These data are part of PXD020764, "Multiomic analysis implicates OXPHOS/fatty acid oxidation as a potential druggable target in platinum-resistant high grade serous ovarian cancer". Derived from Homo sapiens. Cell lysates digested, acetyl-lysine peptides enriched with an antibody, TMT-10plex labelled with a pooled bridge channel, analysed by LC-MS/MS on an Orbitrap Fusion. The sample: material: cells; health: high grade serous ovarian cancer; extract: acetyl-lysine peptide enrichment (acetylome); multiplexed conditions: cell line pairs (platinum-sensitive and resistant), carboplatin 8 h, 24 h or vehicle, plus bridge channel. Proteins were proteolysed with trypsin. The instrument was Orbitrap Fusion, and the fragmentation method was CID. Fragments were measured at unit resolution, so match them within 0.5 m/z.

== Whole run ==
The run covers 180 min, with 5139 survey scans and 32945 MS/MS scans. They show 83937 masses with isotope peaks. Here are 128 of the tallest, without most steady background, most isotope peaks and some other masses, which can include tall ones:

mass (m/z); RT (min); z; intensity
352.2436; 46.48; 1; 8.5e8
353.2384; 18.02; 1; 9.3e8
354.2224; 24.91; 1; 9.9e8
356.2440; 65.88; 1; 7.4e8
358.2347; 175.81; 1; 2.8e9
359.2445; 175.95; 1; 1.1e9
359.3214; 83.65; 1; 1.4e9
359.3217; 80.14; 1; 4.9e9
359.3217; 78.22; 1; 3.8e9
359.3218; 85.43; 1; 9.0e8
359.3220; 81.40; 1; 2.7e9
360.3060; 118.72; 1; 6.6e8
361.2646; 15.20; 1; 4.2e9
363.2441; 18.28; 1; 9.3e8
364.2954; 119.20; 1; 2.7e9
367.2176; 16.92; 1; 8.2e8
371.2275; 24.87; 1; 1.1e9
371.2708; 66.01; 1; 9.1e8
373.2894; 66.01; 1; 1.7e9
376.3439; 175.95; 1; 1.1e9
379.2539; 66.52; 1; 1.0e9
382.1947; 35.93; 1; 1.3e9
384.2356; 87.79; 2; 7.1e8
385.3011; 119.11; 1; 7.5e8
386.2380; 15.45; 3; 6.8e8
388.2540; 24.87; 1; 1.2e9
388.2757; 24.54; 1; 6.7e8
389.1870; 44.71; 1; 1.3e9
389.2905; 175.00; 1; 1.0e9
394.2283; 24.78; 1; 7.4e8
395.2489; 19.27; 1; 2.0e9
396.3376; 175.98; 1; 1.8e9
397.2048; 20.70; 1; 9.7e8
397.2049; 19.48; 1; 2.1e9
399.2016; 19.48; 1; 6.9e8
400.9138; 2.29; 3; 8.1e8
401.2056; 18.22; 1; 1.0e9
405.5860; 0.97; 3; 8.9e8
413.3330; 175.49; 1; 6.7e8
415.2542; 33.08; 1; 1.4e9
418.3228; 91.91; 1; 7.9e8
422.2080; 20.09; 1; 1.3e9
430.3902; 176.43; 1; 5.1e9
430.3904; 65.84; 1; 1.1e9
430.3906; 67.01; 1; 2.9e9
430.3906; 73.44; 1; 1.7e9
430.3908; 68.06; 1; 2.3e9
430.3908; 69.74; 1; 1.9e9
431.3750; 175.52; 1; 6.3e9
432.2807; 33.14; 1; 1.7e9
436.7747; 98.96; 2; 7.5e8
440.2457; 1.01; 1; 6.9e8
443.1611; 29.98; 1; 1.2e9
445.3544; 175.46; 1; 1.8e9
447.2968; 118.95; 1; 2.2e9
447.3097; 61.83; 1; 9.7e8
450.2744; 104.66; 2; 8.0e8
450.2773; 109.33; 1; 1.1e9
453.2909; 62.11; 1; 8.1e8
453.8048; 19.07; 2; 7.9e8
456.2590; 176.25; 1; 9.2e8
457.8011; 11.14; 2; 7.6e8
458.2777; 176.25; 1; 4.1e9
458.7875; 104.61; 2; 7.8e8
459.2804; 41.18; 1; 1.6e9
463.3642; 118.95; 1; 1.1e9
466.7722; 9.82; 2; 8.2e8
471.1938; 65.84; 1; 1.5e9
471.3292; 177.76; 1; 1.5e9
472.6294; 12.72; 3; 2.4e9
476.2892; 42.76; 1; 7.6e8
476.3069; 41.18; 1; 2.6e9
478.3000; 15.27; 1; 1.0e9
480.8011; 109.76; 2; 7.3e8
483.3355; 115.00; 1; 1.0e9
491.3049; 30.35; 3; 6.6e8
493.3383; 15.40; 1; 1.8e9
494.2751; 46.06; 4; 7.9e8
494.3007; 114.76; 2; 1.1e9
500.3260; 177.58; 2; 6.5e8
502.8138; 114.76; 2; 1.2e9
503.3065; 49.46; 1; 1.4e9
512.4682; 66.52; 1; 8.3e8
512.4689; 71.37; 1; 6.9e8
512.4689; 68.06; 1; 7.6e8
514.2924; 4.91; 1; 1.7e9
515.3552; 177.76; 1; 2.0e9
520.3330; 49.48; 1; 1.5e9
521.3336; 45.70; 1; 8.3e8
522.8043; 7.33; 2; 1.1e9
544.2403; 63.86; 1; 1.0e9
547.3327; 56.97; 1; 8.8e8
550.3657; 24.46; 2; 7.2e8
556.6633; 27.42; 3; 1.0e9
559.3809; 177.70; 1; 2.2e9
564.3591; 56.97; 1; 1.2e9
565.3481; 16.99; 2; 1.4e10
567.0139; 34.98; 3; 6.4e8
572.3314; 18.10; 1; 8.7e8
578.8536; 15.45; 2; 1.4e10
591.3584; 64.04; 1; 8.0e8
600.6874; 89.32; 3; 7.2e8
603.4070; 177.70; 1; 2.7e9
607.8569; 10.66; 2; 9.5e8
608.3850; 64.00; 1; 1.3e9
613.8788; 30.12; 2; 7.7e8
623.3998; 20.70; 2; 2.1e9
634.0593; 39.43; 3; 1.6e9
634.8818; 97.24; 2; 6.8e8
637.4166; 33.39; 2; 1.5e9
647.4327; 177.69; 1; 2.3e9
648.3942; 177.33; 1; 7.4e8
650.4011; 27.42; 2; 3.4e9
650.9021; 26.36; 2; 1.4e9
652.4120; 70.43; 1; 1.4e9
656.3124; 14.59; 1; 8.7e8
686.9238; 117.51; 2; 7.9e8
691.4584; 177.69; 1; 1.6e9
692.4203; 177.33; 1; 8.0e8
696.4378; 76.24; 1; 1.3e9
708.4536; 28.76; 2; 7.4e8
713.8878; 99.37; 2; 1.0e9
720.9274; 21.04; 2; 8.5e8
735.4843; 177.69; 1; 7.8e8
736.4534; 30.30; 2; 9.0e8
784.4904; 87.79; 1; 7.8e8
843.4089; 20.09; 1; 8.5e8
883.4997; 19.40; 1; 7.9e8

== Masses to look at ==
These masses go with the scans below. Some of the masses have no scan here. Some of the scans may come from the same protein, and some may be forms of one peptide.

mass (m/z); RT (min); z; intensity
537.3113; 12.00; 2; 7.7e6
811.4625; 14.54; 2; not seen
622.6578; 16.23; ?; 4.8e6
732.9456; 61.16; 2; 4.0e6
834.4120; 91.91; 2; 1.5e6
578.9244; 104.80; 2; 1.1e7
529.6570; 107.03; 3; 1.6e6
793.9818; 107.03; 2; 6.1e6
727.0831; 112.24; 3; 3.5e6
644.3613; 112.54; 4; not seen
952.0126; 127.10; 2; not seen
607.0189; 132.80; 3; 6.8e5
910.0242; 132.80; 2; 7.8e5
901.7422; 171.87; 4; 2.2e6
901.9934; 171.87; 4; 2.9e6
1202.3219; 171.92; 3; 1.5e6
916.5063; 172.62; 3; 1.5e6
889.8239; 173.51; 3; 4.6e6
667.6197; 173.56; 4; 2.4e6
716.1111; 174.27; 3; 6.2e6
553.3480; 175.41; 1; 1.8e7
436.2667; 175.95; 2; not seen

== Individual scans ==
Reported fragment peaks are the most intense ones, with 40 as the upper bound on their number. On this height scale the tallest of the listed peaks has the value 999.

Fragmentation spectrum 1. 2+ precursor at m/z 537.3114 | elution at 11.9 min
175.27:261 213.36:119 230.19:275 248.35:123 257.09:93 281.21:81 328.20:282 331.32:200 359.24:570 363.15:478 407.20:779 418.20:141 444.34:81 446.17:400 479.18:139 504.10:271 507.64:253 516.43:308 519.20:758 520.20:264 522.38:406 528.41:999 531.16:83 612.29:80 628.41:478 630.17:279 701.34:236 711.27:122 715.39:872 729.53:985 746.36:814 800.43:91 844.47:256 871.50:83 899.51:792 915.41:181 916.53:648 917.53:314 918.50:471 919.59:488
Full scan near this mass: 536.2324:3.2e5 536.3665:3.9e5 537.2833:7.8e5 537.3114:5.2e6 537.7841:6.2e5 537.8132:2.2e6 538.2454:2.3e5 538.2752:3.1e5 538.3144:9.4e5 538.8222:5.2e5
Annotation: 175.27 (y1 +R); 444.34 (y3 +VK(ac)); 531.16 (y4 +S); 628.41 (y5 +P); 715.39 (y6 +S); 359.24 (b1 +(tmt)-E); 446.17 (b2 +S); 630.17 (b4 +PS); 729.53 (b5 +V); 899.51 (b6 +K(ac)); 328.20 (y2-NH3); 612.29 (b4-H2O); 711.27 (b5-H2O); 331.32 (a1); 418.20 (a2); 871.50 (a6); 528.41 (parent-H2O^2)
What it could be: {"(tmt)-ESPSVK(ac)R": "95%"}

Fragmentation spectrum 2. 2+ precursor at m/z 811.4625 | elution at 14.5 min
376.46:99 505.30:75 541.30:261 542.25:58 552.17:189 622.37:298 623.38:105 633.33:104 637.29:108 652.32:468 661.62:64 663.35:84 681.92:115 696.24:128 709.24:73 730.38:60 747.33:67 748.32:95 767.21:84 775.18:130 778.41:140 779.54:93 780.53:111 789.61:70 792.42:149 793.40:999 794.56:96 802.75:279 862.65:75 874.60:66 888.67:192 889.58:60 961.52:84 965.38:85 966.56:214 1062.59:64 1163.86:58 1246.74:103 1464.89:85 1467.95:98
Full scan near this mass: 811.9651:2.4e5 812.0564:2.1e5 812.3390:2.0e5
Annotation: 376.46 (y1 +K(tmt)); 505.30 (y2 +E); 633.33 (y3 +Q); 874.60 (y5 +AK(ac)); 961.52 (y6 +S); 1062.59 (y7 +T); 1163.86 (y8 +T); 661.62 (b4); 748.32 (b5 +S); 1246.74 (b9); 730.38 (b5-H2O); 802.75 (parent-H2O^2)
What it could be: {"(tmt)-TQTTSAK(ac)QEK(tmt)": "99%"}

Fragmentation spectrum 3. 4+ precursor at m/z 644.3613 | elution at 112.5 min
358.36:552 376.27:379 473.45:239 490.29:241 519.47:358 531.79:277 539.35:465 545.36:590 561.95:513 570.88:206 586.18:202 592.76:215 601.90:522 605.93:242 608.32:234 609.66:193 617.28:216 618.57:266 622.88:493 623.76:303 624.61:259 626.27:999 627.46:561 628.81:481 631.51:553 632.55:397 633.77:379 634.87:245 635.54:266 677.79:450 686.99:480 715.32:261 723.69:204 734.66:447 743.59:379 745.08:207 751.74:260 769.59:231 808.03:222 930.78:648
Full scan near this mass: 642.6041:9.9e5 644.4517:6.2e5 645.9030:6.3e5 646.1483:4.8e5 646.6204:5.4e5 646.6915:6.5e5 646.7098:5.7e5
Annotation: 376.27 (y1 +K(tmt)); 490.29 (y2 +N); 618.57 (y3 +Q); 715.32 (y4 +P); 743.59 (y10^2); 626.27 (y13^3 +YNL); 586.18 (b3 +(tmt)-DQL); 751.74 (b10^2); 930.78 (b13^2 +EQT); 358.36 (y1-H2O or y4^2); 592.76 (b8-H2O^2 or y8-H2O^2); 601.90 (y8^2 or b8^2); 686.99 (y9^2 or b9^2)
What it could be: {"(tmt)-DQLIYNLLK(ac)EEQTPQNK(tmt)": "99%"}

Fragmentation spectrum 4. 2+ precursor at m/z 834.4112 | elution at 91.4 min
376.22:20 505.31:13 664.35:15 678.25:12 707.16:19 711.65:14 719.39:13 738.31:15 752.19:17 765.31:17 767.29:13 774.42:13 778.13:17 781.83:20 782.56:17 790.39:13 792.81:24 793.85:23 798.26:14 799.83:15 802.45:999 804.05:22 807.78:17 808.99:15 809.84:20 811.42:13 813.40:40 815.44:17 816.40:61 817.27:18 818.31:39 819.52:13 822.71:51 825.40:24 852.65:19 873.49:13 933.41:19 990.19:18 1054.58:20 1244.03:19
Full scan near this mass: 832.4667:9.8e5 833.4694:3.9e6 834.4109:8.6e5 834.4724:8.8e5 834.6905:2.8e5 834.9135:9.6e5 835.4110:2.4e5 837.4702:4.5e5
Annotation: 825.40 (parent-H2O^2)
What it could be: {"(tmt)-M(ox)MLMSTATAFYR": "35%", "(tmt)-MMLM(ox)STATAFYR": "10%", "(tmt)-MM(ox)LMSTATAFYR": "10%", "other": "45%"}

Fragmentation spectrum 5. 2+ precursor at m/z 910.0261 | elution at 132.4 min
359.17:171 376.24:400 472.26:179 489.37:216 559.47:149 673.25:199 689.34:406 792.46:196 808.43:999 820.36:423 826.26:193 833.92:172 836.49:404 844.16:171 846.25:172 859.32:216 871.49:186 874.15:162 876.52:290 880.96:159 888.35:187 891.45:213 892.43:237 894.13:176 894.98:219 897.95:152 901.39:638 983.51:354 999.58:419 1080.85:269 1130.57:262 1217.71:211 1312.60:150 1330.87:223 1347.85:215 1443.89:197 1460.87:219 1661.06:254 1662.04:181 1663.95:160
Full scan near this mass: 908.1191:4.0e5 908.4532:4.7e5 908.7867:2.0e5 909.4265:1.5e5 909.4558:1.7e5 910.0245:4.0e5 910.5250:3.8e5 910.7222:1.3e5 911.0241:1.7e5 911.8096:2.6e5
Annotation: 376.24 (y1 +K(tmt)); 489.37 (y2 +I); 689.34 (y4 +SI); 836.49 (y5 +F); 999.58 (y6 +Y); 1347.85 (y9 +SNF); 1460.87 (y10 +L); 359.17 (b1 +(tmt)-E); 472.26 (b2 +L); 559.47 (b3 +S); 673.25 (b4 +N); 820.36 (b5 +F); 983.51 (b6 +Y); 1130.57 (b7 +F); 1217.71 (b8 +S); 1312.60 (b9-H2O); 792.46 (a5); 1330.87 (b9 or y9-NH3); 1443.89 (b10 or y10-NH3); 901.39 (parent-H2O^2)
What it could be: {"(tmt)-ELSNFYFSIIK(tmt)": "99%"}

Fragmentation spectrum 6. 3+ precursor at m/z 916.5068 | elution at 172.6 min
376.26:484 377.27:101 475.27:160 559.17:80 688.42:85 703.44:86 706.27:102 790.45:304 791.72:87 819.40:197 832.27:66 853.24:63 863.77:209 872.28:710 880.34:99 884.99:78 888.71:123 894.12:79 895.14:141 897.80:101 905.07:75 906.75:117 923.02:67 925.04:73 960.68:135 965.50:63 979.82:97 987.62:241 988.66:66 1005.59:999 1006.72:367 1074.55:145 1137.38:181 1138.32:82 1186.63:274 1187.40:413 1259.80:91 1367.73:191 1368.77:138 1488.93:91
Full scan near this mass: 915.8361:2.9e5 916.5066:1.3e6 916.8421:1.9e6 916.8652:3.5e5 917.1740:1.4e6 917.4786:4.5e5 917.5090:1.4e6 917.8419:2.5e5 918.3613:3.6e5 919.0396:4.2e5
Annotation: 376.26 (y1 +K(tmt)); 475.27 (y2 +V); 703.44 (y4 +DL); 790.45 (y5 +S); 960.68 (y7 +GI); 1074.55 (y8 +N); 1259.80 (y10 +GQ); 872.28 (y14^2); 965.50 (y16^2 +SV); 559.17 (b3 +(tmt)-DDV); 706.27 (b4 +F); 819.40 (b5 +L); 1005.59 (b7 +SV); 1488.93 (b11); 923.02 (b15^2); 979.82 (b16^2 +I); 1137.38 (b19^2 +SDL); 1186.63 (b20^2 +V); 987.62 (b7-H2O); 688.42 (b10^2 or b4-H2O); 377.27 (y1 iso1); 988.66 (b7-H2O iso1); 1006.72 (b7 iso1)
What it could be: {"(tmt)-DDVFLSVPC(cam)ILGQNGISDLVK(tmt)": "99%"}

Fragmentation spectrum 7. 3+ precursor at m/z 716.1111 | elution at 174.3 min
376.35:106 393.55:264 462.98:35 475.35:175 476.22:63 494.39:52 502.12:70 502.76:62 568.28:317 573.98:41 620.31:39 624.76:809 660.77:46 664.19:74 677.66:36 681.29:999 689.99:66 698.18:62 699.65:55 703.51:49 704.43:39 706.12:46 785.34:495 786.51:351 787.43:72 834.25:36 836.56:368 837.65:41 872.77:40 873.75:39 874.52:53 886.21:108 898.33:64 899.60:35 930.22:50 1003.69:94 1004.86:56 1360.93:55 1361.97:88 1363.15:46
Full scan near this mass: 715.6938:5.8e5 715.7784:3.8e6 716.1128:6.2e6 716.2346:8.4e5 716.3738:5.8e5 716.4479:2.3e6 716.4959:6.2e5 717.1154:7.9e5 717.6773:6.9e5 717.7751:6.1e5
Annotation: 376.35 (y1 +K(tmt)); 475.35 (y2 +V); 785.34 (y5 +PNV); 393.55 (y5^2); 568.28 (b7^2); 624.76 (b8^2 +I); 1361.97 (b9 +I); 681.29 (b9^2); 836.56 (b12^2 +PNV); 886.21 (b13^2 +V); 476.22 (y2 iso1); 1363.15 (b9 iso1)
What it could be: {"(tmt)-NVN(deam)IFK(ac)FIIPNVVK(tmt)": "40%", "(tmt)-N(deam)VNIFK(ac)FIIPNVVK(tmt)": "30%", "(tmt)-NVNIFK(ac)FIIPN(deam)VVK(tmt)": "10%", "(tmt)-NVNIFK(ac)FIIPNVVK(tmt) as its M+1 isotope": "5%"}

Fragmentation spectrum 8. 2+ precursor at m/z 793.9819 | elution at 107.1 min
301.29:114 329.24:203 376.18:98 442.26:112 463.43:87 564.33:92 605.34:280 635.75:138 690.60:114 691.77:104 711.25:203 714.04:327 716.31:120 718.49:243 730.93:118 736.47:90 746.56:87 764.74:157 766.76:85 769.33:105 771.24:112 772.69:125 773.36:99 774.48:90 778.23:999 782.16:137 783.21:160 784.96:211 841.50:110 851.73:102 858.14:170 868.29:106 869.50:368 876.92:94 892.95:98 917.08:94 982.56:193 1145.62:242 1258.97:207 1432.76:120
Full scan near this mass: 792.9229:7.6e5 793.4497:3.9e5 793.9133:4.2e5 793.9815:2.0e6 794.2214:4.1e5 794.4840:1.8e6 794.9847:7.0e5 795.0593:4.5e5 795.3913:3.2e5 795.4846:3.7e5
Annotation: 376.18 (y1 +K(tmt)); 463.43 (y2 +S); 564.33 (y3 +T); 869.50 (y6 +SAF); 982.56 (y7 +L); 1145.62 (y8 +Y); 329.24 (b1 +(tmt)-V); 442.26 (b2 +L); 605.34 (b3 +Y); 718.49 (b4 +L); 301.29 (a1); 784.96 (parent-H2O^2)
What it could be: {"(tmt)-VLYLSAFTSK(tmt)": "99%"}

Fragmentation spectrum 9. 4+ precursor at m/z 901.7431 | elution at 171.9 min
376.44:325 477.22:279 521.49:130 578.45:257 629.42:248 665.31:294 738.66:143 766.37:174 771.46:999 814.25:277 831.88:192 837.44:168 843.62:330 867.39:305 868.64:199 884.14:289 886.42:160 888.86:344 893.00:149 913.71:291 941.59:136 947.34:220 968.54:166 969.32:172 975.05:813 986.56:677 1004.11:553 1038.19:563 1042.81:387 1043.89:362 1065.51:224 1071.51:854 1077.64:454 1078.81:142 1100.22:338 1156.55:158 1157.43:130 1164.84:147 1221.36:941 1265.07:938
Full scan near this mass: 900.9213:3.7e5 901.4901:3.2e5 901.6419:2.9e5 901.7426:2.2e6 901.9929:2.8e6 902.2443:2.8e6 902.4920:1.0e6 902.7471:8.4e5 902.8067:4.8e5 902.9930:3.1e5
Annotation: 376.44 (y1 +K(tmt)); 477.22 (y2 +T); 578.45 (y3 +T); 665.31 (y4 +S); 766.37 (y5 +T); 867.39 (y6 +T); 1077.64 (y8 +PI); 1065.51 (y18^2); 1042.81 (b17^2); 1156.55 (b19^2 +NL); 886.42 (y15-H2O^2); 1078.81 (y8 iso1)
What it could be: {"(tmt)-GSAVYAIFLHWPENGVLNLESPITTSTTK(tmt)": "90%"}

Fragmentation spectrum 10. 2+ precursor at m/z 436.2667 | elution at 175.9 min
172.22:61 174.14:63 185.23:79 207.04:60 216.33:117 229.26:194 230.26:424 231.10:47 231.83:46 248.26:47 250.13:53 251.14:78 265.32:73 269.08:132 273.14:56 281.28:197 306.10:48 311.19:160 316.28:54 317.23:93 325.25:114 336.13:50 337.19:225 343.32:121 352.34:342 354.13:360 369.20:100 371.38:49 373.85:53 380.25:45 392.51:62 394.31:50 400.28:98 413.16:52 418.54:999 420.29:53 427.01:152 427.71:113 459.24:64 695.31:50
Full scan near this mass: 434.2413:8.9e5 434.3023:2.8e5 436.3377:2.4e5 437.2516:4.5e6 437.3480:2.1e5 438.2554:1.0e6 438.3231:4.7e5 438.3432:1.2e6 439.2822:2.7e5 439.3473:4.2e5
Annotation: no assignments
What it could be: not identified

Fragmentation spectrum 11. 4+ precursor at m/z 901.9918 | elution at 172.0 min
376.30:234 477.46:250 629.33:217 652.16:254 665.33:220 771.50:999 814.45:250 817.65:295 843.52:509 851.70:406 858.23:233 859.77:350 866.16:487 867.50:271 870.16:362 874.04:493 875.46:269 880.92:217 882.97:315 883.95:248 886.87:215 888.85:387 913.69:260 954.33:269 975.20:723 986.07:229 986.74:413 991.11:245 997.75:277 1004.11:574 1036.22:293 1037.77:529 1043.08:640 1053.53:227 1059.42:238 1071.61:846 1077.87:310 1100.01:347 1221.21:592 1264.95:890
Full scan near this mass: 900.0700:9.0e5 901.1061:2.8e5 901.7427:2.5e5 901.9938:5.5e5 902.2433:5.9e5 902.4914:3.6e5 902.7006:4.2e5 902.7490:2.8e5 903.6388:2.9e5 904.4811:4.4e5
Annotation: 376.30 (y1 +K(tmt)); 477.46 (y2 +T); 665.33 (y4 +ST); 867.50 (y6 +TT); 817.65 (y13^2); 986.74 (b16^2); 1043.08 (b17^2 +L); 1100.01 (b18^2 +N); 1221.21 (b20^2 +LE); 1264.95 (b21^2 +S); 858.23 (y14-H2O^2); 1077.87 (y8 or y27^3)
What it could be: {"(tmt)-GSAVYAIFLHWPEN(deam)GVLNLESPITTSTTK(tmt)": "45%", "other": "55%"}

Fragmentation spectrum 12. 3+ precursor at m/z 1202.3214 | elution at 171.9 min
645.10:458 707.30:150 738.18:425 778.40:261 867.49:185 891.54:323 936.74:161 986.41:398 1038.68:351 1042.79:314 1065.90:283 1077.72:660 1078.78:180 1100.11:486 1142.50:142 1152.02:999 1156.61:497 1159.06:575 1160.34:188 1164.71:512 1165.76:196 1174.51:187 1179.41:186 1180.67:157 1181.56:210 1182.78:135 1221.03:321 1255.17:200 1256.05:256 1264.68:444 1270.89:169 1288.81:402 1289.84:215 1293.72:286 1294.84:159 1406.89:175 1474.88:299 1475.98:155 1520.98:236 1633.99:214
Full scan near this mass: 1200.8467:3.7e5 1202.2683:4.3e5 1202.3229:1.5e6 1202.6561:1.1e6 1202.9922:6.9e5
Against scan 9, this peptide measures about 1.00 Da heavier. Shared peaks include scan 9's b19^2, y6 and y8.
Annotation: 867.49 (y6); 1077.72 (y8 +PI); 1164.71 (y9 +S); 1293.72 (y10 +E); 1406.89 (y11 +L); 1520.98 (y12 +N); 1633.99 (y13 +L); 1159.06 (y19^2); 778.40 (b6); 891.54 (b7 +I); 1038.68 (b8 +F); 1288.81 (b10 +LH); 645.10 (b10^2); 1474.88 (b11 +W); 738.18 (b11^2); 986.41 (b16^2); 1100.11 (b18^2 +LN); 1156.61 (b19^2 +L); 1221.03 (b20^2 +E); 1264.68 (b21^2 +S); 1078.78 (y8 iso1); 1165.76 (y9 iso1); 1289.84 (b10 iso1); 1294.84 (y10 iso1); 1475.98 (b11 iso1)
What it could be: {"(tmt)-GSAVYAIFLHWPEN(deam)GVLNLESPITTSTTK(tmt)": "95%"}

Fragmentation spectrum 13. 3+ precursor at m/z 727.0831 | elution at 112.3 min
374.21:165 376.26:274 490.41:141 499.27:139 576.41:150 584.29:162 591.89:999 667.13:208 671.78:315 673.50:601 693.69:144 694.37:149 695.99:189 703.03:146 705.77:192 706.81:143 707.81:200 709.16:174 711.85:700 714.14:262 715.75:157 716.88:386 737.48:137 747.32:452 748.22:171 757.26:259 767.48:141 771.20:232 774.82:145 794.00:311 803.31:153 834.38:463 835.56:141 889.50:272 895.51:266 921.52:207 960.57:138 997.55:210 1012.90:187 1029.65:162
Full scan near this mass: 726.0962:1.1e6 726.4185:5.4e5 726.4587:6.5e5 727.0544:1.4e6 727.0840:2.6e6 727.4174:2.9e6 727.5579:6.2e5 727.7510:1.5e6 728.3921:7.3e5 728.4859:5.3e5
Annotation: 376.26 (y1 +K(tmt)); 747.32 (y4 +PNC(cam)); 374.21 (y4^2); 834.38 (y5 +S); 997.55 (y6 +Y); 499.27 (y6^2); 584.29 (y7^2 +K(ac)); 490.41 (b2 +(tmt)-FI); 591.89 (b8^2); 673.50 (b9^2 +Y); 716.88 (b10^2 +S); 895.51 (b6-H2O); 748.22 (y4 iso1); 835.56 (y5 iso1)
What it could be: {"(tmt)-FIIPNVVK(ac)YSPNC(cam)K(tmt)": "90%"}

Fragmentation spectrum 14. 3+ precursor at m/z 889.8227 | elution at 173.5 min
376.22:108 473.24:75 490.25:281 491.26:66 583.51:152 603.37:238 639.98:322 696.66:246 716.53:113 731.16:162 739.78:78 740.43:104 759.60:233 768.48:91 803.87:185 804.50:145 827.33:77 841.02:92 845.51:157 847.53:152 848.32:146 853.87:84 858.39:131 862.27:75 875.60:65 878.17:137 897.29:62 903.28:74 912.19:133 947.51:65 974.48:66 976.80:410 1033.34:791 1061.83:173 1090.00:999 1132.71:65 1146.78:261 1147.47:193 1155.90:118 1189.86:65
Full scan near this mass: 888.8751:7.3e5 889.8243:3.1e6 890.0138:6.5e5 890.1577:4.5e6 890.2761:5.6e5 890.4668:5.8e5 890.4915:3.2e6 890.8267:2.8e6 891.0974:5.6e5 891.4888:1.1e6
Annotation: 376.22 (y1 +K(tmt)); 490.25 (y2 +N); 603.37 (y3 +L); 716.53 (y4 +L); 845.51 (y5 +E); 974.48 (y6 +E); 1132.71 (y8 +AS); 897.29 (y14^2); 491.26 (b2 +(tmt)-NF); 583.51 (b7^2); 639.98 (b8^2 +L); 696.66 (b9^2 +L); 739.78 (b10^2 +S); 768.48 (b11^2 +G); 803.87 (b12^2 +A); 847.53 (b13^2 +S); 912.19 (b14^2 +E); 976.80 (b15^2 +E); 1033.34 (b16^2 +L); 1090.00 (b17^2 +L); 1146.78 (b18^2 +N); 1147.47 (b7-H2O); 759.60 (b11-H2O^2)
What it could be: {"(tmt)-NFHVFYQLLSGASEELLNK(tmt)": "99%"}

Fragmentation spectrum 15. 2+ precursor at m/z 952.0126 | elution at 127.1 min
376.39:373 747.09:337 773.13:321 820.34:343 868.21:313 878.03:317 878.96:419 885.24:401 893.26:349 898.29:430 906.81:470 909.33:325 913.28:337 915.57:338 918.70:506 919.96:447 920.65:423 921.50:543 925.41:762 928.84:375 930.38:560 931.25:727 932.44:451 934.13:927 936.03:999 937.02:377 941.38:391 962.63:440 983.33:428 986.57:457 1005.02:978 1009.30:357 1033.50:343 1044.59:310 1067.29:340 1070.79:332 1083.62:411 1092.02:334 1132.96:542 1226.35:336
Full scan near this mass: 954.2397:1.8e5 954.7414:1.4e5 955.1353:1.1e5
Against scan 5, this peptide measures about 83.97 Da heavier. The peaks in common include scan 5's b5. Moved by the same mass: that scan's y5 to 920.65 (y7 here), y6 to 1083.62 (y8 here).
Annotation: 920.65 (y7); 1083.62 (y8 +Y); 773.13 (y12^2); 820.34 (b5)
What it could be: {"(tmt)-ELSNFYFSIIK(ac)DR": "90%"}

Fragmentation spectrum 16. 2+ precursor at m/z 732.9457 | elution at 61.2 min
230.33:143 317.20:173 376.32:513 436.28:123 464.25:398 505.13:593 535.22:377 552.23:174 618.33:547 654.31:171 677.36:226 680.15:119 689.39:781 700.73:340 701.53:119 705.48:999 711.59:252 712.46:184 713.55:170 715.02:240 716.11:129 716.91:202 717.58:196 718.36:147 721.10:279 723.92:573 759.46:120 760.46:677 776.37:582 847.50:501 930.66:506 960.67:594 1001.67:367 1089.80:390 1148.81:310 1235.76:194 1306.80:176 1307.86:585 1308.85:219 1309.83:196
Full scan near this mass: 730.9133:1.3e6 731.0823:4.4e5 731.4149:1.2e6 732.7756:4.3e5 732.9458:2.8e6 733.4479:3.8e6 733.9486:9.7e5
Annotation: 376.32 (y1 +K(tmt)); 505.13 (y2 +E); 618.33 (y3 +I); 689.39 (y4 +A); 760.46 (y5 +A); 930.66 (y6 +K(ac)); 1001.67 (y7 +A); 1148.81 (y8 +F); 317.20 (b1 +(tmt)-S); 464.25 (b2 +F); 535.22 (b3 +A); 705.48 (b4 +K(ac)); 776.37 (b5 +A); 847.50 (b6 +A); 960.67 (b7 +I); 1089.80 (b8 +E); 759.46 (b5-NH3); 436.28 (a2); 677.36 (a4); 723.92 (parent-H2O^2)
What it could be: {"(tmt)-SFAK(ac)AAIEK(tmt)": "99%"}

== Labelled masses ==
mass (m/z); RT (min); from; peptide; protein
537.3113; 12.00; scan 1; (tmt)-ESPSVK(ac)R; MEF2A (or a close relative)
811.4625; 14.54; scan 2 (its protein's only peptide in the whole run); (tmt)-TQTTSAK(ac)QEK(tmt); EXOSC9 (rests on one peptide)
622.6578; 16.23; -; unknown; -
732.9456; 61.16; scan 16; (tmt)-SFAK(ac)AAIEK(tmt); IARS2
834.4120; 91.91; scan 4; (tmt)-M(ox)MLMSTATAFYR (only a guess); MGST1, if the peptide is right
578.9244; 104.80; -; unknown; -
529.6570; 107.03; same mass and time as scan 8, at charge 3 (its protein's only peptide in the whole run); (tmt)-VLYLSAFTSK(tmt); THY1 (rests on one peptide)
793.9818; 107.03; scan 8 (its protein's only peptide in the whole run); (tmt)-VLYLSAFTSK(tmt); THY1 (rests on one peptide)
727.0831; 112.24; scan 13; (tmt)-FIIPNVVK(ac)YSPNC(cam)K(tmt); LDHA
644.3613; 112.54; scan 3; (tmt)-DQLIYNLLK(ac)EEQTPQNK(tmt); LDHA
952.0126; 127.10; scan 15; (tmt)-ELSNFYFSIIK(ac)DR; IARS2
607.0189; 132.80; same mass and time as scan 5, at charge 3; (tmt)-ELSNFYFSIIK(tmt); IARS2
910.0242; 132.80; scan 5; (tmt)-ELSNFYFSIIK(tmt); IARS2
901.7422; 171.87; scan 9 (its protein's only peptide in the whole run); (tmt)-GSAVYAIFLHWPENGVLNLESPITTSTTK(tmt); FUCA1 (rests on one peptide)
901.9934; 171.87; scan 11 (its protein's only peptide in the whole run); (tmt)-GSAVYAIFLHWPEN(deam)GVLNLESPITTSTTK(tmt) (only a guess); FUCA1, if the peptide is right (rests on one peptide)
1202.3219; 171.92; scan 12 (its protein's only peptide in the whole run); (tmt)-GSAVYAIFLHWPEN(deam)GVLNLESPITTSTTK(tmt); FUCA1 (rests on one peptide)
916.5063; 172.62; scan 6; (tmt)-DDVFLSVPC(cam)ILGQNGISDLVK(tmt); LDHA
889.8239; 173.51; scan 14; (tmt)-NFHVFYQLLSGASEELLNK(tmt); MYO1B
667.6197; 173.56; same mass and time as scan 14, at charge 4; (tmt)-NFHVFYQLLSGASEELLNK(tmt); MYO1B
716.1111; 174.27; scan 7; (tmt)-NVN(deam)IFK(ac)FIIPNVVK(tmt) (uncertain); LDHA
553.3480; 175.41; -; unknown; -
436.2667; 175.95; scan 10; unknown; -

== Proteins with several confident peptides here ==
- Scans 3, 6, 7 and 13: 4 peptides of L-lactate dehydrogenase A chain (LDHA, P00338). These scans cover residues 6-22, 113-132 and 285-305 of its 332 residues.
- Scans 5, 15 and 16: 3 peptides of Isoleucine--tRNA ligase, mitochondrial (IARS2, Q9NSE4). These scans cover residues 186-194 and 793-805 of its 1012 residues.